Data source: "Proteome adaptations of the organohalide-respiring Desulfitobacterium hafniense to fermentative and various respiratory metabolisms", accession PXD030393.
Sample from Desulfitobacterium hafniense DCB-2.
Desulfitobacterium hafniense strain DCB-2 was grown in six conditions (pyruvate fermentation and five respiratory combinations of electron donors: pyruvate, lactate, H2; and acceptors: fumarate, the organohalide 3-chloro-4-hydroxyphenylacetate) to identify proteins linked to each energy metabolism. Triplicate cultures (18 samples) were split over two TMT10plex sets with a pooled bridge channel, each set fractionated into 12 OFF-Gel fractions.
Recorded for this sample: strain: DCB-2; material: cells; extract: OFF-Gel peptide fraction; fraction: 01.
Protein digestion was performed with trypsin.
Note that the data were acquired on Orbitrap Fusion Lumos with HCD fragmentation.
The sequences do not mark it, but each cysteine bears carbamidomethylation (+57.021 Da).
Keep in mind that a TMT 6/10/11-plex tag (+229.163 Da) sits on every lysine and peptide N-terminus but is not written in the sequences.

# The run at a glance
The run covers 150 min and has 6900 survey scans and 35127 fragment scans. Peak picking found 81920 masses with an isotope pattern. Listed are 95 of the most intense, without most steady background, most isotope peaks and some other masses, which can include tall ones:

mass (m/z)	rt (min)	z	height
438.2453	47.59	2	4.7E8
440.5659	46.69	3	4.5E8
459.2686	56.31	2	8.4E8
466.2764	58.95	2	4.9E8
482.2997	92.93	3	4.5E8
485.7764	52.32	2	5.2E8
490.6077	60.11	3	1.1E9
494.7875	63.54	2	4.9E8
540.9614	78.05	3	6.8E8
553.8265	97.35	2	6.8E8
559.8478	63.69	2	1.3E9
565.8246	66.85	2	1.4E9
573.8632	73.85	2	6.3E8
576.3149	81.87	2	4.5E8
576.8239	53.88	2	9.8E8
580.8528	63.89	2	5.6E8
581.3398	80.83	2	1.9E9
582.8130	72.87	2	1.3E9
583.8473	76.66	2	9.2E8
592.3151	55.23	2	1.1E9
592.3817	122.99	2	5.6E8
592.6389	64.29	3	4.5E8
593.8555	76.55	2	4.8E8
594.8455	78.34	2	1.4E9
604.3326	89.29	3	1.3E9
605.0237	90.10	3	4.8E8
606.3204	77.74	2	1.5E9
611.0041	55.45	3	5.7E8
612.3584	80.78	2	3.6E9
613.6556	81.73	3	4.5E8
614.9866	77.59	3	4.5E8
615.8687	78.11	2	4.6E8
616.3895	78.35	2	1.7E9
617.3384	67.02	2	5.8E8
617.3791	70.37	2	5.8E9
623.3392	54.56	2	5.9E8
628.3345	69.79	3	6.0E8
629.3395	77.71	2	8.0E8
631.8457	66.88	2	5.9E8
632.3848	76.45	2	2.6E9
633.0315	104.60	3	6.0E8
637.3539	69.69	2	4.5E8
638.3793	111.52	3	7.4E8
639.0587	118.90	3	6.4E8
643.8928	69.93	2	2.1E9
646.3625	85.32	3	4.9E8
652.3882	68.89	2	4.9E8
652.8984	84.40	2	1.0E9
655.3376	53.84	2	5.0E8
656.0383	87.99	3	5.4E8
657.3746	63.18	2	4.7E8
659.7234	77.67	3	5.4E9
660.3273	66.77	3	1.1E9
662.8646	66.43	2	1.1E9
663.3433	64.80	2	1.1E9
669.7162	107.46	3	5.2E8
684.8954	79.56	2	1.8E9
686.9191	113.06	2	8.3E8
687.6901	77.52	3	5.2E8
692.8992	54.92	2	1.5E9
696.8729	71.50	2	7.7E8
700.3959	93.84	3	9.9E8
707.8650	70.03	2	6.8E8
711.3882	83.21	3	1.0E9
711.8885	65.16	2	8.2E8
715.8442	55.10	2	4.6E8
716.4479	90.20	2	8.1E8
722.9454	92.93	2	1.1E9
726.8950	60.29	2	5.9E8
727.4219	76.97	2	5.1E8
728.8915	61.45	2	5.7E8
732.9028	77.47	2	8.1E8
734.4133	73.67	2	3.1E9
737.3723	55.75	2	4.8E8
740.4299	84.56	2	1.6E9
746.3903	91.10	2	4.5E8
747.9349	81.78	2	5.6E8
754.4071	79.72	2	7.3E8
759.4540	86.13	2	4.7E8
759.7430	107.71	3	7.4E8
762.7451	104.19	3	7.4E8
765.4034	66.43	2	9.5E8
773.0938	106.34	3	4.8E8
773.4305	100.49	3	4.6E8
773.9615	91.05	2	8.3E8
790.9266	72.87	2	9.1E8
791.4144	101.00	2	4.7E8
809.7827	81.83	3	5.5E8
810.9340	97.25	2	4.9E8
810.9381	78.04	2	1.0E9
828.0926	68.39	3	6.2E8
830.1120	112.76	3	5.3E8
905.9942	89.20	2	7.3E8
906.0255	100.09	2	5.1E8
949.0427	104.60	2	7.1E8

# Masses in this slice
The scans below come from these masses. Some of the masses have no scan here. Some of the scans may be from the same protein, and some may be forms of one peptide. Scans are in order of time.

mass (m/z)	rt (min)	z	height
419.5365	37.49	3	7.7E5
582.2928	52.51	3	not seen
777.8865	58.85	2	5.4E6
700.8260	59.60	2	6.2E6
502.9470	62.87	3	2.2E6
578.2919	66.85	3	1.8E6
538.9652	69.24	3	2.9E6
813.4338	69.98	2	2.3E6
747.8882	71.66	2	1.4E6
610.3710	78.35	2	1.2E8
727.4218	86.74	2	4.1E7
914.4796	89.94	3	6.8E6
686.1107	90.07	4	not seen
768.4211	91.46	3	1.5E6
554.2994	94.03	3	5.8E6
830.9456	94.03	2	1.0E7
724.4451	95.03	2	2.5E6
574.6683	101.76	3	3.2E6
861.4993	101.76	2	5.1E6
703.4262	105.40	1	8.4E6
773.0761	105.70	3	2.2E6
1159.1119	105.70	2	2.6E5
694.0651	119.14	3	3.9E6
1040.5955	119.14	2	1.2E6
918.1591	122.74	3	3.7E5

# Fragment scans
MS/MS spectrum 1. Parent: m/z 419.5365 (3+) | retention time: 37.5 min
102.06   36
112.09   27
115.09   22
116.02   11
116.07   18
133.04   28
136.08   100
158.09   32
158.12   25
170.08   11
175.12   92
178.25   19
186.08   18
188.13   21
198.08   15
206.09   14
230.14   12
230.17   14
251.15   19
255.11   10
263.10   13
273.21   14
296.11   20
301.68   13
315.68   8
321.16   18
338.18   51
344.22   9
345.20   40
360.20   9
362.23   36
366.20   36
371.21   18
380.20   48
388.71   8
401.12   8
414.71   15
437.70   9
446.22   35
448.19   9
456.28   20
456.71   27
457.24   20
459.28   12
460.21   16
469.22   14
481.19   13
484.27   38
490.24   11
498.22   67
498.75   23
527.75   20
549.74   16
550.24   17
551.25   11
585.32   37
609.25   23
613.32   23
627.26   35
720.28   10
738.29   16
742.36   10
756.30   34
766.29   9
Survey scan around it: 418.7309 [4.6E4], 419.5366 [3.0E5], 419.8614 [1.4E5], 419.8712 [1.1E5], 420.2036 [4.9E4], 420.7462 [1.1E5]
Matched peaks: y1 +R at 175.12, y2 +Y at 338.18, y3 +C at 498.22, y4 +E at 627.26, y5 +E at 756.30, y6 2+ +R at 456.71, b1 +D at 345.20, b2 2+ +R at 251.15, b3 2+ +E at 315.68, b4 2+ +E at 380.20, b5 2+ +C at 460.21, y1-NH3 at 158.09, y2-NH3 at 321.16, y3-NH3 at 481.19, y4-H2O at 609.25, y5-H2O at 738.29, y6-NH3 2+ at 448.19, b2-NH3 at 484.27, b3-NH3 at 613.32, b4-NH3 at 742.36, immonium E at 102.06, immonium R-NH3 at 112.09, immonium C(cam) at 133.04, immonium Y at 136.08, tag ion at 230.17
Best match: DREECYR
Match probability: 99%
Protein: TrpR like protein, YerC/YecD (Dhaf_1488, B8FP15)

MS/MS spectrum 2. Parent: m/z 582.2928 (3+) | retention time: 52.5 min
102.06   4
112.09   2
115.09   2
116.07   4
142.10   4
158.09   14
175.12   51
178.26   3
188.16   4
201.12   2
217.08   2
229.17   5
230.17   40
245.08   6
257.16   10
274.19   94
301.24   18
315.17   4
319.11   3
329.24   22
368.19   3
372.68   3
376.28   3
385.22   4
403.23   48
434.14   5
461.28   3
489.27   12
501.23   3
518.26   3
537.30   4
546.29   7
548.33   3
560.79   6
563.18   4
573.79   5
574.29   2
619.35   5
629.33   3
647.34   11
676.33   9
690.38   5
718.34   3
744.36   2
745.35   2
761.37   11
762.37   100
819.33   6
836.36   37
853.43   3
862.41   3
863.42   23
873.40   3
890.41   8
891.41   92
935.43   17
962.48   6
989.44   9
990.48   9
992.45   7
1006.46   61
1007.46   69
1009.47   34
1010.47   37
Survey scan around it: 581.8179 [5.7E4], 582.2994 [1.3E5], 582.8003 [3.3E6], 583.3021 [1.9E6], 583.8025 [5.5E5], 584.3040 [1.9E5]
Matched peaks: none made
Best match: unassigned
Some peaks fit a peptide that may have been co-isolated: VCGTDEVR [z=2] - y1 at 175.12, y2 at 274.19, y3 at 403.23, b2 at 489.27, y4 at 518.26, b3 at 546.29, b4 at 647.34, y6 at 676.33, b5 at 762.37, y7 at 836.36, b6 at 891.41, b7 at 990.48

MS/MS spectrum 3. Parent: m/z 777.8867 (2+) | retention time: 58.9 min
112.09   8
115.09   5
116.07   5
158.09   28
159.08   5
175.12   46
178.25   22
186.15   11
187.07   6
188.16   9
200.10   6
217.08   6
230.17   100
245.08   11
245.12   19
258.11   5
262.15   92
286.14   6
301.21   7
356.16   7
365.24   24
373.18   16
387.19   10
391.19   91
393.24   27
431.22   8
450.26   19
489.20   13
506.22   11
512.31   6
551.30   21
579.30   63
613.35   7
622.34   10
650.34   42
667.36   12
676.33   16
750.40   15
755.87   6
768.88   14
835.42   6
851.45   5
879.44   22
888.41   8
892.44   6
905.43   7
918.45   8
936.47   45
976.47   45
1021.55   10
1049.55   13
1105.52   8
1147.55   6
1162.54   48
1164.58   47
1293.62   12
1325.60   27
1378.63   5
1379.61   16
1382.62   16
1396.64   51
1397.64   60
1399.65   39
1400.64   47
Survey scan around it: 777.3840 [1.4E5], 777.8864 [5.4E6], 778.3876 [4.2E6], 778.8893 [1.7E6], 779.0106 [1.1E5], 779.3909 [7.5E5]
Matched peaks: y1 +R at 175.12, y2 +S at 262.15, y3 +E at 391.19, y4 +D at 506.22, y6 +GI at 676.33, y8 +QT at 905.43, y9 +A at 976.47, y10 +E at 1105.52, y11 +G at 1162.54, b1 +Y at 393.24, b2 +G at 450.26, b3 +E at 579.30, b4 +A at 650.34, b6 +QT at 879.44, b7 +G at 936.47, b8 +I at 1049.55, b9 +D at 1164.58, b10 +E at 1293.62, y1-NH3 at 158.09, y2-NH3 at 245.12, y3-H2O at 373.18, y4-NH3 at 489.20, y8-NH3 at 888.41, b7-H2O at 918.45, b9-NH3 at 1147.55, a1 at 365.24, a3 at 551.30, a4 at 622.34, a6 at 851.45, a8 at 1021.55, p-H2O 2+ at 768.88, internal TG at 159.08, internal GE at 187.07, internal AQ at 200.10, internal ES at 217.08, internal DE at 245.08, internal GEA at 258.11, internal GID at 286.14, internal TGID at 387.19, immonium R-NH3 at 112.09, tag ion at 230.17
Best match: YGEAQTGIDESR
Match probability: 99%
Protein: Glutamate mutase epsilon subunit (glmE, B8FVK4)

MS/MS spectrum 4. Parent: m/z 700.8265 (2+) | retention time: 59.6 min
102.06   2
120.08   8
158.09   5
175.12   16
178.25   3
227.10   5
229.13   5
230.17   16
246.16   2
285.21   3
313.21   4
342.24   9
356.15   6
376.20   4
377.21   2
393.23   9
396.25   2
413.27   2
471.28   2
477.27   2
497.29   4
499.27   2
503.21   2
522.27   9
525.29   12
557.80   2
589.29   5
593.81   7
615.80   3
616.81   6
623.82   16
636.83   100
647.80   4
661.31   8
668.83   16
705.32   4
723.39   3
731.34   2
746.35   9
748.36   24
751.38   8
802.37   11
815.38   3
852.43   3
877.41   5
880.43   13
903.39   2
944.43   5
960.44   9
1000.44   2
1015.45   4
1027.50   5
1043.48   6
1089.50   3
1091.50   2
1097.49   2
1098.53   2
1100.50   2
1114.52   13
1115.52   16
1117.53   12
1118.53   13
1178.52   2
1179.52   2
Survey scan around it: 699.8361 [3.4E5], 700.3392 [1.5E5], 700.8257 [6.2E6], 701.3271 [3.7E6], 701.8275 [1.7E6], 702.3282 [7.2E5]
Matched peaks: y1 +R at 175.12, y2 +A at 246.16, y3 +F at 393.23, y4 +E at 522.27, y6 +PE at 748.36, y7 +E at 877.41, b1 +M(+15.99) at 377.21, y1-NH3 at 158.09, y2-NH3 at 229.13, y3-NH3 at 376.20, y6-NH3 at 731.34, y8-CH4SO at 960.44, b3-CH4SO at 589.29, b5-CH4SO at 815.38, b6-CH4SO at 944.43, b7-CH4SO at 1091.50, p-CH4SO 2+ at 668.83, immonium E at 102.06, immonium F at 120.08, tag ion at 230.17
Best match: M(+15.99)M(+15.99)EPEEFAR
Match probability: 99%
Protein: Glutamate mutase epsilon subunit (glmE, B8FVK4)

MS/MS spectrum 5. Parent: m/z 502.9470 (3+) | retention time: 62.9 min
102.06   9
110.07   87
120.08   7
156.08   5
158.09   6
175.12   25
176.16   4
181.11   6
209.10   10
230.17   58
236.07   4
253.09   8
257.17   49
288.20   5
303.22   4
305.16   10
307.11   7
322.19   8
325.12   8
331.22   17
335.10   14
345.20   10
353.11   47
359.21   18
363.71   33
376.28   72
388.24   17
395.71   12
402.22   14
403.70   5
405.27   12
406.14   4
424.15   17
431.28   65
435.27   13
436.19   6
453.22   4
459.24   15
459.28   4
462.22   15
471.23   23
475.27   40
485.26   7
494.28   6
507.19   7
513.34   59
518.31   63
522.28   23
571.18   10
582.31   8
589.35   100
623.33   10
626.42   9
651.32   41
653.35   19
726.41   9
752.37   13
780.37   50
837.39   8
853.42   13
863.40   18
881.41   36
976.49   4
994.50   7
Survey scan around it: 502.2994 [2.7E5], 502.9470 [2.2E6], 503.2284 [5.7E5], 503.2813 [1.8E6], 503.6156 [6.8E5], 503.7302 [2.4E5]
Matched peaks: y1 +K at 376.28, y2 +H at 513.34, y2 2+ at 257.17, y3 +L at 626.42, b1 +E at 359.21, b2 +Y at 522.28, b3 +E at 651.32, b4 +E at 780.37, b5 +T at 881.41, b6 +L at 994.50, b5-H2O at 863.40, b6-H2O at 976.49, a1 at 331.22, a2 at 494.28, a3 at 623.33, a4 at 752.37, a5 at 853.42, immonium E at 102.06, immonium H at 110.07, tag ion at 230.17
Best match: EYEETLHK
Match probability: 99%
Protein: Anthranilate synthase (Dhaf_4375, B8FVH8)

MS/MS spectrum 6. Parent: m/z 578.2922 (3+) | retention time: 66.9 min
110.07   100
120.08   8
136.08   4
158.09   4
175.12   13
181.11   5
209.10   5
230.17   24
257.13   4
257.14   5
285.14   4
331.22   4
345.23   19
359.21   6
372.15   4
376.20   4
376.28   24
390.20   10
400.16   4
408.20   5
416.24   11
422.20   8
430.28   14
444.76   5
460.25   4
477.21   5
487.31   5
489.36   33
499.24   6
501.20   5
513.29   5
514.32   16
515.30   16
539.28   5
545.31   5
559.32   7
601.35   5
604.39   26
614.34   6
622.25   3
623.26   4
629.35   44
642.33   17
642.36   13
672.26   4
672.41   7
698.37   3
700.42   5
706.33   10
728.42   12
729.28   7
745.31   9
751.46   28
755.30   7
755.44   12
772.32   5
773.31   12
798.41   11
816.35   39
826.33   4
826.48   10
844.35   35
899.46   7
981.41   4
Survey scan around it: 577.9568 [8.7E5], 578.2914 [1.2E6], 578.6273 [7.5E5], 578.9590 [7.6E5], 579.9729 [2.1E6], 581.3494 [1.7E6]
Matched peaks: y1 +R at 175.12, y3 +LG at 345.23, y4 +D at 460.25, y5 +V at 559.32, y6 +L at 672.41, b1 +E at 359.21, b4 +M(+15.99)AE at 706.33, b5 2+ +H at 422.20, y1-NH3 at 158.09, y7-CH4SO at 755.44, y8-CH4SO at 826.48, b3-CH4SO at 513.29, b4-CH4SO at 642.33, a1 at 331.22, immonium H at 110.07, tag ion at 230.17
Best match: EM(+15.99)AEHAM(+15.99)LVDLGR
Match probability: 99%
Protein: Anthranilate synthase (Dhaf_4375, B8FVH8)

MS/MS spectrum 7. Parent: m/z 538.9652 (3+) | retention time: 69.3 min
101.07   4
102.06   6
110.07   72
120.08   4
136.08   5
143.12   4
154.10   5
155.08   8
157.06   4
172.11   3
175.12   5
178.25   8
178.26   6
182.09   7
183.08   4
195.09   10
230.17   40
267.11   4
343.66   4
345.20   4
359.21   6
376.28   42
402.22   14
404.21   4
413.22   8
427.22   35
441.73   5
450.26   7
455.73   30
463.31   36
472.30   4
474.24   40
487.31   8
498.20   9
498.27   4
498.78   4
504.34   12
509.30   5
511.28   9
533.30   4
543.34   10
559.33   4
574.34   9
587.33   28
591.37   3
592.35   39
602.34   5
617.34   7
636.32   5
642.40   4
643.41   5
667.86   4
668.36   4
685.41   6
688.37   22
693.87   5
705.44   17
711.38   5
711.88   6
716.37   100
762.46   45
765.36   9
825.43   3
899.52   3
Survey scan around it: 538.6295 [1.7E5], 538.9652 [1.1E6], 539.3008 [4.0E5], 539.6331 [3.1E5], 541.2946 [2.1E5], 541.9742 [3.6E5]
Matched peaks: y1 +K at 376.28, y2 +S at 463.31, y3 +E at 592.35, y4 +L at 705.44, y5 +G at 762.46, y6 +H at 899.52, y6 2+ at 450.26, b1 +E at 359.21, b2 +D at 474.24, b3 +L at 587.33, b4 +E at 716.37, b5 2+ +H at 427.22, b6 2+ +G at 455.73, y3-H2O at 574.34, a3 at 559.33, a4 at 688.37, internal HG at 195.09, internal EH at 267.11, immonium E at 102.06, immonium H at 110.07, tag ion at 230.17
Best match: EDLEHGLESK
Match probability: 99%
Protein: Methyltransferase type 11 (Dhaf_3142, B8G0A4)

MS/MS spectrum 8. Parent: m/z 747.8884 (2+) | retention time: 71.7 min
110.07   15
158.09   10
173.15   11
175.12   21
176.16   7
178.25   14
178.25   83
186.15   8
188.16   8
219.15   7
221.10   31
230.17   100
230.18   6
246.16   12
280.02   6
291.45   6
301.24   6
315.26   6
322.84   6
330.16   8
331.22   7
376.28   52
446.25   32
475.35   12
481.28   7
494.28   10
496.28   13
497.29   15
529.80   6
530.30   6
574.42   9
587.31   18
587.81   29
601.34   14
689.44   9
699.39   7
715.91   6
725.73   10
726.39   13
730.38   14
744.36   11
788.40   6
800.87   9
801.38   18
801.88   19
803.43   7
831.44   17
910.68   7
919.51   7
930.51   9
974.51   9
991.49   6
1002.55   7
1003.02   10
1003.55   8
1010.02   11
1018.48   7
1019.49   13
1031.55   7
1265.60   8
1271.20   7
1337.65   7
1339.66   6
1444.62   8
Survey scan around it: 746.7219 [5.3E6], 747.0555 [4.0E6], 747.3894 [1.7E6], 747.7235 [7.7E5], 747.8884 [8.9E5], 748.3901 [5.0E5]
Matched peaks: none made
Best match: unassigned

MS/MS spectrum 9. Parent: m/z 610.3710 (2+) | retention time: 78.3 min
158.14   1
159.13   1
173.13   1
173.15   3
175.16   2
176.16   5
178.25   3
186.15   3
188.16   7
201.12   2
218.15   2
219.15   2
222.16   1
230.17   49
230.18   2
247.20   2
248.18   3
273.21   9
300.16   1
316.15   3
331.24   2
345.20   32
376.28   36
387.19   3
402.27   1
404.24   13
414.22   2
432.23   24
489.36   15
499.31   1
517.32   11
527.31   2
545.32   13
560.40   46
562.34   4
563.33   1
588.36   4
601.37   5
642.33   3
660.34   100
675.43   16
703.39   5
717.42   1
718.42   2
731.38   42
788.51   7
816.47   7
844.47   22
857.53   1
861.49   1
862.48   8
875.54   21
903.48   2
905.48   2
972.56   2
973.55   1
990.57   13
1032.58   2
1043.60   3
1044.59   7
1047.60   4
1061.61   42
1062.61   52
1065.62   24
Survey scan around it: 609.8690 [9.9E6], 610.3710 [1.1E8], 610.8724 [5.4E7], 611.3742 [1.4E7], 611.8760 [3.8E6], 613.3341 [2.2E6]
Matched peaks: y1 +K at 376.28, y2 +L at 489.36, y3 +A at 560.40, y4 +D at 675.43, y5 +L at 788.51, y6 +S at 875.54, b1 +D at 345.20, b2 +S at 432.23, b3 +L at 545.32, b4 +D at 660.34, b5 +A at 731.38, b6 +L at 844.47, y6-H2O at 857.53, b2-H2O at 414.22, b3-H2O at 527.31, b4-H2O at 642.33, a2 at 404.24, a3 at 517.32, a5 at 703.39, a6 at 816.47, p-H2O 2+ at 601.37, internal SL-CO at 173.13, internal SL at 201.12, internal LDA at 300.16, internal SLD at 316.15, internal SLDA at 387.19, tag ion at 230.17
Best match: DSLDALK
Match probability: 70%
Lower-ranked matches: DSIDAIK - 25%
The I/L forms fit the peaks equally well.
Protein: Anthranilate synthase (Dhaf_4375, B8FVH8)

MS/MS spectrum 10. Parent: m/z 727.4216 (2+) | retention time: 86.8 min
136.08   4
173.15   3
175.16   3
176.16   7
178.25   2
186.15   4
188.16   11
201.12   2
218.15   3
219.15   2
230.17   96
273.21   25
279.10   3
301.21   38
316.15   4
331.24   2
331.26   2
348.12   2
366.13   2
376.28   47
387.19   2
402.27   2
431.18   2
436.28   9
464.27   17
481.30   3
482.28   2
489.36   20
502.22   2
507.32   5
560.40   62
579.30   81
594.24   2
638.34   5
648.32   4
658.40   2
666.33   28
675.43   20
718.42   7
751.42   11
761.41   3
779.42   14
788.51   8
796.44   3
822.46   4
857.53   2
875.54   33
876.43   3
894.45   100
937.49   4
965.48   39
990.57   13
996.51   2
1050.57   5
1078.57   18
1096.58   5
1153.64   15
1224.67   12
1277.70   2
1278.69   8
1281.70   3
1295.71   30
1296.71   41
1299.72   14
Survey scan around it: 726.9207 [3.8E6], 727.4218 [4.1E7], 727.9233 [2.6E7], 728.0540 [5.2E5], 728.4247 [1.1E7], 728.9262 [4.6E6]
Matched peaks: y1 +K at 376.28, y2 +L at 489.36, y3 +A at 560.40, y4 +D at 675.43, y5 +L at 788.51, y6 +S at 875.54, y7 +D at 990.57, y8 +Y at 1153.64, b1 +A at 301.21, b2 +Y at 464.27, b3 +D at 579.30, b4 +S at 666.33, b5 +L at 779.42, b6 +D at 894.45, b7 +A at 965.48, b8 +L at 1078.57, y4-NH3 at 658.40, y6-H2O at 857.53, b4-H2O at 648.32, b5-H2O at 761.41, b6-H2O at 876.43, a1 at 273.21, a2 at 436.28, a4 at 638.34, a5 at 751.42, a7 at 937.49, a8 at 1050.57, p-H2O 2+ at 718.42, internal SL at 201.12, internal YD at 279.10, internal DSL at 316.15, internal YDS-H2O at 348.12, internal YDS at 366.13, internal SLDA at 387.19, internal DSLD at 431.18, immonium Y at 136.08, tag ion at 230.17
Best match: AYDSLDALK
Match probability: 99%
Protein: Anthranilate synthase (Dhaf_4375, B8FVH8)

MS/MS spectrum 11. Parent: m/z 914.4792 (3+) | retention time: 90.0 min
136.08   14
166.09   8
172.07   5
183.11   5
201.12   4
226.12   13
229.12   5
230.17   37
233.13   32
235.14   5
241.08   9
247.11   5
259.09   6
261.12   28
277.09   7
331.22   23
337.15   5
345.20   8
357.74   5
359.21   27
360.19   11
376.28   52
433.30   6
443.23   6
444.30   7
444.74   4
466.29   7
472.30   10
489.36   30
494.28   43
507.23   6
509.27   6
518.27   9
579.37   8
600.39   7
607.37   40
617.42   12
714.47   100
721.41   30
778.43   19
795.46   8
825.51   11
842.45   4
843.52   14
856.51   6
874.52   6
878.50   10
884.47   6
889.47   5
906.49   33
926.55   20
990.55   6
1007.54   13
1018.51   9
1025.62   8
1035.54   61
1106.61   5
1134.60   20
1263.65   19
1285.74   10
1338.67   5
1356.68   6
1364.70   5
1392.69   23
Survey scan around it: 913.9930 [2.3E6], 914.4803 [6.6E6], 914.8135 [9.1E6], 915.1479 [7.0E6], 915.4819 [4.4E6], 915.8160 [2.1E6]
Matched peaks: y1 +K at 376.28, y2 +I at 489.36, y3 +Q at 617.42, y4 +P at 714.47, y4 2+ at 357.74, y5 +E at 843.52, y6 +M(+15.99) at 990.55, b1 +T at 331.22, b2 +Y at 494.28, b3 +I at 607.37, b4 +N at 721.41, b5 +G at 778.43, b6 +Q at 906.49, b7 +E at 1035.54, b8 +V at 1134.60, b9 +E at 1263.65, b10 +E at 1392.69, y3-NH3 at 600.39, y5-H2O at 825.51, y6-CH4SO at 926.55, y7-CH4SO at 1025.62, y9-CH4SO at 1285.74, b6-NH3 at 889.47, b7-NH3 at 1018.51, a2 at 466.29, a3 at 579.37, a6 at 878.50, a7 at 1007.54, a8 at 1106.61, a10 at 1364.70, internal NG at 172.07, internal EV-CO at 201.12, internal PQ at 226.12, internal EV at 229.12, internal PY-CO at 233.13, internal EE-H2O at 241.08, internal VM(+15.99) at 247.11, internal EE at 259.09, internal PY at 261.12, internal M(+15.99)E at 277.09, internal PYV at 360.19, internal PYVM(+15.99) at 507.23, immonium Y at 136.08, tag ion at 230.17
Best match: TYINGQEVEEPYVM(+15.99)EPQIK
Match probability: 99%
Protein: Signal peptidase I (Dhaf_2722, B8FWD6)

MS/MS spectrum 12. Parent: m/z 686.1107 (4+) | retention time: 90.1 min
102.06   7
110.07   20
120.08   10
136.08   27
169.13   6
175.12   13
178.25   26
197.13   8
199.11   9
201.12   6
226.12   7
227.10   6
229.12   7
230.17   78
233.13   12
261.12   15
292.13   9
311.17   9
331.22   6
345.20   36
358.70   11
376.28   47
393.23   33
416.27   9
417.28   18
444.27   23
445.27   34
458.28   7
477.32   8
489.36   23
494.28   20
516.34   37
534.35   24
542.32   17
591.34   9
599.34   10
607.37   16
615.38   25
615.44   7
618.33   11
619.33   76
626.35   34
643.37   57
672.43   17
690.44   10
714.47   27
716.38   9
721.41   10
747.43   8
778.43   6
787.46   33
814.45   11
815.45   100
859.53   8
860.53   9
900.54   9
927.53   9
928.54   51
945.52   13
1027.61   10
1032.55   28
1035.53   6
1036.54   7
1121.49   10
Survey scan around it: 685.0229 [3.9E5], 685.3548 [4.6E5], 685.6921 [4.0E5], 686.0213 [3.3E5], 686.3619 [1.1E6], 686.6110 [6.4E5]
Same neutral mass as scan 11, at another charge and at about the same time. The peaks in common include that scan's b2, b3, b4, b5, b7, y1, y2 and y4.
Matched peaks: y1 +K at 376.28, y2 +I at 489.36, y4 +PQ at 714.47, b1 +T at 331.22, b2 +Y at 494.28, b3 +I at 607.37, b4 +N at 721.41, b5 +G at 778.43, b7 +QE at 1035.53, y8-NH3 2+ at 618.33, immonium E at 102.06, immonium Y at 136.08, tag ion at 230.17, b7 isotope at 1036.54
Best match: TYINGQEVEEPYVM(+15.99)EPQIK
Match probability: 99%
Protein: Signal peptidase I (Dhaf_2722, B8FWD6)

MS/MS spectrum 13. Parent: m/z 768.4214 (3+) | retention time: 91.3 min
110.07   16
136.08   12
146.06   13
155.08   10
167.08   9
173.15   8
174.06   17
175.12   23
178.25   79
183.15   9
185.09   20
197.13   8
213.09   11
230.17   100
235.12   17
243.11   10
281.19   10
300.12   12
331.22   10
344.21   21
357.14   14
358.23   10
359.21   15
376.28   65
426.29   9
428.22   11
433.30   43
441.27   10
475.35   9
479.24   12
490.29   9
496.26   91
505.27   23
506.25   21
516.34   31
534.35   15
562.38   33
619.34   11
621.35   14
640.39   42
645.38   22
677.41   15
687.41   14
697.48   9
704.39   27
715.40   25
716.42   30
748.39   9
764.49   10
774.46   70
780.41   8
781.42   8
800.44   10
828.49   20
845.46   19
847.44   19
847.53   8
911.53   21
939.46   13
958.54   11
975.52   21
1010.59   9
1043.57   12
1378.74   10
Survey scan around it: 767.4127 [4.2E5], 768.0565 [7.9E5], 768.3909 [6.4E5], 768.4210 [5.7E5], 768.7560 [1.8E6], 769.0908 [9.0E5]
Matched peaks: y1 +K at 376.28, y2 +V at 475.35, y3 +S at 562.38, y4 +D at 677.41, y5 +P at 774.46, b1 +Q at 358.23, b2 +M(+15.99) at 505.27, b4 +PI at 715.40, b5 +I at 828.49, b6 +M(+15.99) at 975.52, b2-CH4SO at 441.27, b5-CH4SO at 764.49, b6-CH4SO at 911.53, b7-CH4SO at 1010.59, a4 at 687.41, internal PSD at 300.12, internal PSDG at 357.14, tag ion at 230.17
Best match: QM(+15.99)PIIM(+15.99)VPSDGVPDSVK
Match probability: 99%
Protein: Ig domain protein group 2 domain protein (Dhaf_1849, B8FQK0)

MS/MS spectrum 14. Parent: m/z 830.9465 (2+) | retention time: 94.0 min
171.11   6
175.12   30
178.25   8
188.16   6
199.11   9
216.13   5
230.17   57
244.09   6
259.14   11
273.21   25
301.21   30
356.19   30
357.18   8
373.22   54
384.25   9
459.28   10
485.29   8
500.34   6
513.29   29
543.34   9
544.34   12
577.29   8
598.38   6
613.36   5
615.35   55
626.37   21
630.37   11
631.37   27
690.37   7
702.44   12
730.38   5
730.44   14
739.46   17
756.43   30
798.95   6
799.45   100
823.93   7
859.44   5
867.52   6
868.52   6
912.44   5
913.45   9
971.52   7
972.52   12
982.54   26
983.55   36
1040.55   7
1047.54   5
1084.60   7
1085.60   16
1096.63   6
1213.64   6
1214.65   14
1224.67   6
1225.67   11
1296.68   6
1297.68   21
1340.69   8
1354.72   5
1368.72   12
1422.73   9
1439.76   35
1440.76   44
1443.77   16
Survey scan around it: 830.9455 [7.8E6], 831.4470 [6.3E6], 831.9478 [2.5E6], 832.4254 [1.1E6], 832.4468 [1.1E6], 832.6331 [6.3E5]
Matched peaks: y1 +R at 175.12, y3 +PT at 373.22, y5 +LE at 615.35, y6 +D at 730.38, y8 +LQ at 971.52, y9 +I at 1084.60, y10 +E at 1213.64, b1 +A at 301.21, b3 +M(+15.99)E at 577.29, b4 +I at 690.37, y2-NH3 at 259.14, y3-NH3 at 356.19, y6-NH3 2+ at 357.18, y11-CH4SO at 1296.68, b2-CH4SO at 384.25, b3-CH4SO at 513.29, b4-CH4SO at 626.37, b5-CH4SO at 739.46, b6-CH4SO at 867.52, b7-CH4SO at 982.54, b9-CH4SO at 1224.67, a1 at 273.21, p-CH4SO 2+ at 798.95, tag ion at 230.17, b6-CH4SO isotope at 868.52
Best match: AM(+15.99)EILQDLEPTR
Match probability: 99%
Protein: Anthranilate synthase (Dhaf_4375, B8FVH8)

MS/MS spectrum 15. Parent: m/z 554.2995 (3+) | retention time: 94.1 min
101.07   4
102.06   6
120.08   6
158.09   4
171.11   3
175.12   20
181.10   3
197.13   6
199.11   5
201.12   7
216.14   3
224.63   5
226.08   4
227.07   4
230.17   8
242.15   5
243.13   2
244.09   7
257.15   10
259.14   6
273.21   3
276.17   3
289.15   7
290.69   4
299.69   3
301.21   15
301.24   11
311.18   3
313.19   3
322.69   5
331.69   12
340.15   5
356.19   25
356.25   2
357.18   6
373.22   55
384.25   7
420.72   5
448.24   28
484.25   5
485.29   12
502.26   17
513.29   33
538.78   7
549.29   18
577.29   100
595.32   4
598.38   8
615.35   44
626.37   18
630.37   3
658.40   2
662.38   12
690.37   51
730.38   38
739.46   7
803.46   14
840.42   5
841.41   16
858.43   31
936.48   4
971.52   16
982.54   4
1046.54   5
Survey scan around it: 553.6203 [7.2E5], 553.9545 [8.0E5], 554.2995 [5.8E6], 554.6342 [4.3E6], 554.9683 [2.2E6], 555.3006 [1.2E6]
The same neutral mass as scan 14, in a different charge state and at about the same time. Shared peaks include scan 14's b1, b3, b4, y1, y3, y5, y6 and y8.
Matched peaks: y1 +R at 175.12, y2 +T at 276.17, y3 +P at 373.22, y4 +E at 502.26, y5 +L at 615.35, y6 +D at 730.38, y7 +Q at 858.43, y8 +L at 971.52, b1 +A at 301.21, b2 +M(+15.99) at 448.24, b3 +E at 577.29, b4 +I at 690.37, b5 +L at 803.46, b7 +QD at 1046.54, y1-NH3 at 158.09, y2-NH3 at 259.14, y3-NH3 at 356.19, y4-H2O at 484.25, y6-NH3 2+ at 357.18, y7-H2O at 840.42, y7-NH3 at 841.41, y7-H2O 2+ at 420.72, b2-CH4SO at 384.25, b3-CH4SO at 513.29, b4-CH4SO at 626.37, b5-CH4SO at 739.46, b7-CH4SO at 982.54, a1 at 273.21, a3 at 549.29, a4 at 662.38, internal PT-CO at 171.11, internal PT-H2O at 181.10, internal PT at 199.11, internal LQ at 242.15, internal EI at 243.13, internal QD at 244.09, immonium Q at 101.07, immonium E at 102.06, tag ion at 230.17
Best match: AM(+15.99)EILQDLEPTR
Match probability: 99%
Protein: Anthranilate synthase (Dhaf_4375, B8FVH8)

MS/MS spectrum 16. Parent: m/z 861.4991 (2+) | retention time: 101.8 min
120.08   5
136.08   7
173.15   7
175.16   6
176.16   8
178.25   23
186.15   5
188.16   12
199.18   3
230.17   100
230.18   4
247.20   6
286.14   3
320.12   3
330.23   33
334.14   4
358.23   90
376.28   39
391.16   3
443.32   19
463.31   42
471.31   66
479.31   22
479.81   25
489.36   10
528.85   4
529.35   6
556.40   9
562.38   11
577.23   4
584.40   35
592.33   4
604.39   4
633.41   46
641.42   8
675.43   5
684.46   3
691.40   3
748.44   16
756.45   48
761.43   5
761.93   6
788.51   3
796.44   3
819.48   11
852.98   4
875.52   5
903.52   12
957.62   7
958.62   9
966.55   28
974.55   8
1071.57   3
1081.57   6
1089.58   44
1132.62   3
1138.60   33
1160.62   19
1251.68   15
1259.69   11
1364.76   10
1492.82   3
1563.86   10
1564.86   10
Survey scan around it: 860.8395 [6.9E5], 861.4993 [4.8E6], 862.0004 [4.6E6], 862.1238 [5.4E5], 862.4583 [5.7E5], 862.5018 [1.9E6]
Matched peaks: y1 +K at 376.28, y2 +S at 463.31, y3 +V at 562.38, y4 +A at 633.41, y5 +D at 748.44, y6 +A at 819.48, y7 +F at 966.55, y8 +D at 1081.57, y9 +G at 1138.60, y10 +I at 1251.68, y11 +L at 1364.76, b1 +Q at 358.23, b2 +L at 471.31, b3 +I at 584.40, b4 +G at 641.42, b5 +D at 756.45, b6 +F at 903.52, b7 +A at 974.55, b8 +D at 1089.58, b9 +A at 1160.62, b10 +V at 1259.69, b8-H2O at 1071.57, a1 at 330.23, a2 at 443.32, a3 at 556.40, a6 at 875.52, a9 at 1132.62, p-NH3 2+ at 852.98, internal IGD at 286.14, internal GDF at 320.12, internal DFA at 334.14, internal GDFA at 391.16, immonium F at 120.08, tag ion at 230.17
Best match: QLIGDFADAVSK
Match probability: 99%
Protein: Serine/threonine transporter SstT (sstT, Q24XD0)

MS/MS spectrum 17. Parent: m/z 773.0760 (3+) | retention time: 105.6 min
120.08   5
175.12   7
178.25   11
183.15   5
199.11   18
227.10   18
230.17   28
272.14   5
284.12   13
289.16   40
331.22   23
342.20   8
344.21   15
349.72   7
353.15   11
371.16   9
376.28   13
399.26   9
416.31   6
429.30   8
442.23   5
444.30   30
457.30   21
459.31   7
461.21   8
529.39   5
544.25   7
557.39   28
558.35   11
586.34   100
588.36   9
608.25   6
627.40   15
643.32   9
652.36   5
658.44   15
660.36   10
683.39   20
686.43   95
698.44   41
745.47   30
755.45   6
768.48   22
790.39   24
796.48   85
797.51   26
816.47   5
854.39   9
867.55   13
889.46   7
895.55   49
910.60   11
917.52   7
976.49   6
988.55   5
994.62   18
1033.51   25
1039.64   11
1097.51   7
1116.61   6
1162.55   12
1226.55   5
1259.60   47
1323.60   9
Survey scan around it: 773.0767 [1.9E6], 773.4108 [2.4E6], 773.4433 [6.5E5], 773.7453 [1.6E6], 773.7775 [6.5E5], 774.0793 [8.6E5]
Matched peaks: y1 +R at 175.12, y2 +N at 289.16, y4 +GD at 461.21, y5 +M(+15.99) at 608.25, y7 +FV at 854.39, y10 +GSV at 1097.51, y11 +E at 1226.55, y12 +P at 1323.60, b1 +N at 344.21, b2 +L at 457.30, b3 +E at 586.34, b4 +P at 683.39, b5 +L at 796.48, b6 +V at 895.55, b7 +V at 994.62, y2-NH3 at 272.14, y5-CH4SO at 544.25, y6-CH4SO at 643.32, y7-CH4SO at 790.39, y8-CH4SO at 889.46, y9-CH4SO at 976.49, y10-CH4SO at 1033.51, y11-CH4SO at 1162.55, y12-CH4SO at 1259.60, a2 at 429.30, a3 at 558.35, a5 at 768.48, a6 at 867.55, internal PEG at 284.12, internal PEGS at 371.16, immonium F at 120.08, tag ion at 230.17
Best match: NLEPLVVPEGSVFVM(+15.99)GDNR
Match probability: 99%
Protein: Signal peptidase I (Dhaf_2722, B8FWD6)

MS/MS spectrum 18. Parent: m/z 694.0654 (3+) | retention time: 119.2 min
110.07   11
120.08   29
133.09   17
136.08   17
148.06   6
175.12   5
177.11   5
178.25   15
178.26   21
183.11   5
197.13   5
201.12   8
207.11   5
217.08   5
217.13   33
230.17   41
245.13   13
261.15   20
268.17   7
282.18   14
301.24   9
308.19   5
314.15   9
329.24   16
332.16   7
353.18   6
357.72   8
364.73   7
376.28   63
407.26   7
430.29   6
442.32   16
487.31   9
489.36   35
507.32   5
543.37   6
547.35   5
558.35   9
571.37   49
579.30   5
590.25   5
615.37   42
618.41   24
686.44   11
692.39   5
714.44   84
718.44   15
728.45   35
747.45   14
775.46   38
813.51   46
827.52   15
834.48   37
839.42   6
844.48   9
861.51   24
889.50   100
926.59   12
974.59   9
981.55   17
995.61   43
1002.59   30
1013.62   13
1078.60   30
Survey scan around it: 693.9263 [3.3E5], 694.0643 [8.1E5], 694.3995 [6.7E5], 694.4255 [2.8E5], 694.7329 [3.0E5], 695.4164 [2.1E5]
Matched peaks: y1 +K at 376.28, y2 +I at 489.36, y3 +E at 618.41, y4 +E at 747.45, y5 +S at 834.48, y6 +F at 981.55, y7 +P at 1078.60, b1 +V at 329.24, b2 +L at 442.32, b3 +E at 571.37, b4 +F at 718.44, b5 +G at 775.46, b6 +N at 889.50, b7 +L at 1002.59, a1 at 301.24, a3 at 543.37, a6 at 861.51, a7 at 974.59, internal SE at 217.08, internal PF-CO at 217.13, internal PF at 245.13, internal PFS-H2O at 314.15, internal PFS at 332.16, internal PFSEE at 590.25, immonium F at 120.08, tag ion at 230.17
Best match: VLEFGNLPFSEEIK
Match probability: 99%
Protein: Glutamate mutase epsilon subunit (glmE, B8FVK4)

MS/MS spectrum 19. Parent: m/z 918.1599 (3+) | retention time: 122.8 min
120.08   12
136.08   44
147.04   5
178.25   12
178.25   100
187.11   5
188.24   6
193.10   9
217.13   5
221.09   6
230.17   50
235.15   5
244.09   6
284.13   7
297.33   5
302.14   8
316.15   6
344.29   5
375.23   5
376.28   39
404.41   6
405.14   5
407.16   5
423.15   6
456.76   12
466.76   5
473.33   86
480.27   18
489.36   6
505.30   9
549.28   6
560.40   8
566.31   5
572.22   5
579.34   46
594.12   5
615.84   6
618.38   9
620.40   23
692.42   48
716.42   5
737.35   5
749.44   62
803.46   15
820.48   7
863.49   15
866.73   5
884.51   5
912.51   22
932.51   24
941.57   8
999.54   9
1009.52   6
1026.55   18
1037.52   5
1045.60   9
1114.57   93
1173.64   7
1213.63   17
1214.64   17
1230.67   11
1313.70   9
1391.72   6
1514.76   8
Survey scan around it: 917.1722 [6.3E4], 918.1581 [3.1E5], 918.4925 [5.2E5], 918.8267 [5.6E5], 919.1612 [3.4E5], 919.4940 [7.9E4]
Matched peaks: y1 +K at 376.28, y2 +P at 473.33, y3 +F at 620.40, y4 2+ +E at 375.23, y5 +N at 863.49, y6 +Y at 1026.55, b2 +SY at 480.27, b3 +V at 579.34, b4 +I at 692.42, b5 +G at 749.44, b6 +Y at 912.51, b7 +S at 999.54, b8 +D at 1114.57, b9 +V at 1213.63, b12 +VSD at 1514.76, y6-NH3 at 1009.52, a6 at 884.51, internal VS at 187.11, internal GY-CO at 193.10, internal GY at 221.09, internal NE at 244.09, internal SDV-H2O at 284.13, internal SDV at 302.14, internal SDL at 316.15, internal YNE at 407.16, internal GYSD at 423.15, immonium F at 120.08, immonium Y at 136.08, tag ion at 230.17, b9 isotope at 1214.64
Best match: SYVIGYSDVVSDLVYNEFPK
Match probability: 99%
Protein: Ig domain protein group 2 domain protein (Dhaf_1849, B8FQK0)

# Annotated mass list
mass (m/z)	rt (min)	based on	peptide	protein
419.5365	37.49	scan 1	DREECYR	TrpR like protein, YerC/YecD (B8FP15)
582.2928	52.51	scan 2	unlabelled	-
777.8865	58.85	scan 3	YGEAQTGIDESR	glmE
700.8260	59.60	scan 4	M(+15.99)M(+15.99)EPEEFAR	glmE
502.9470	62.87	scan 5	EYEETLHK	Anthranilate synthase (B8FVH8)
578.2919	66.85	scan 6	EM(+15.99)AEHAM(+15.99)LVDLGR	Anthranilate synthase (B8FVH8)
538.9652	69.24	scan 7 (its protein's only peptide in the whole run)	EDLEHGLESK	Methyltransferase type 11 (B8G0A4) (rests on one peptide)
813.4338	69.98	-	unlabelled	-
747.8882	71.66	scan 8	unlabelled	-
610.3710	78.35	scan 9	DSLDALK (I or L uncertain)	Anthranilate synthase (B8FVH8)
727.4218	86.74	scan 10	AYDSLDALK	Anthranilate synthase (B8FVH8)
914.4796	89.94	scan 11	TYINGQEVEEPYVM(+15.99)EPQIK	Signal peptidase I (B8FWD6)
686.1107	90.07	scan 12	TYINGQEVEEPYVM(+15.99)EPQIK	Signal peptidase I (B8FWD6)
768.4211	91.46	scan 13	QM(+15.99)PIIM(+15.99)VPSDGVPDSVK	Ig domain protein group 2 domain protein (B8FQK0)
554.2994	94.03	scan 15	AM(+15.99)EILQDLEPTR	Anthranilate synthase (B8FVH8)
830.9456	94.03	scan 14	AM(+15.99)EILQDLEPTR	Anthranilate synthase (B8FVH8)
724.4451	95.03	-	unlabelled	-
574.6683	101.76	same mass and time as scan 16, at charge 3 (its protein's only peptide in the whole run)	QLIGDFADAVSK	sstT (rests on one peptide)
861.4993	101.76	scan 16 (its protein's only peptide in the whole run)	QLIGDFADAVSK	sstT (rests on one peptide)
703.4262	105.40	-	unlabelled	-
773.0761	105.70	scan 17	NLEPLVVPEGSVFVM(+15.99)GDNR	Signal peptidase I (B8FWD6)
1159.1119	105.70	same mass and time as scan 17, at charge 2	NLEPLVVPEGSVFVM(+15.99)GDNR	Signal peptidase I (B8FWD6)
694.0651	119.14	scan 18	VLEFGNLPFSEEIK	glmE
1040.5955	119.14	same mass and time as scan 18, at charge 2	VLEFGNLPFSEEIK	glmE
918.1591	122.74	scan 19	SYVIGYSDVVSDLVYNEFPK	Ig domain protein group 2 domain protein (B8FQK0)

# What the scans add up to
- Scans 3, 4 and 18: 3 peptides of Glutamate mutase epsilon subunit (glmE, B8FVK4). These scans cover residues 7-15, 104-115 and 430-443 of its 484 residues.
- Scans 5, 6, 9, 10, 14 and 15: 5 peptides of Anthranilate synthase (Dhaf_4375, B8FVH8). These scans cover residues 322-334, 374-382, 398-409 and 459-466 of its 477 residues.
- Scans 11, 12 and 17: 2 peptides of Signal peptidase I (Dhaf_2722, B8FWD6). These scans cover residues 117-154 of its 189 residues.
- Scans 13 and 19: 2 peptides of Ig domain protein group 2 domain protein (Dhaf_1849, B8FQK0). These scans cover residues 215-231 and 242-261 of its 600 residues.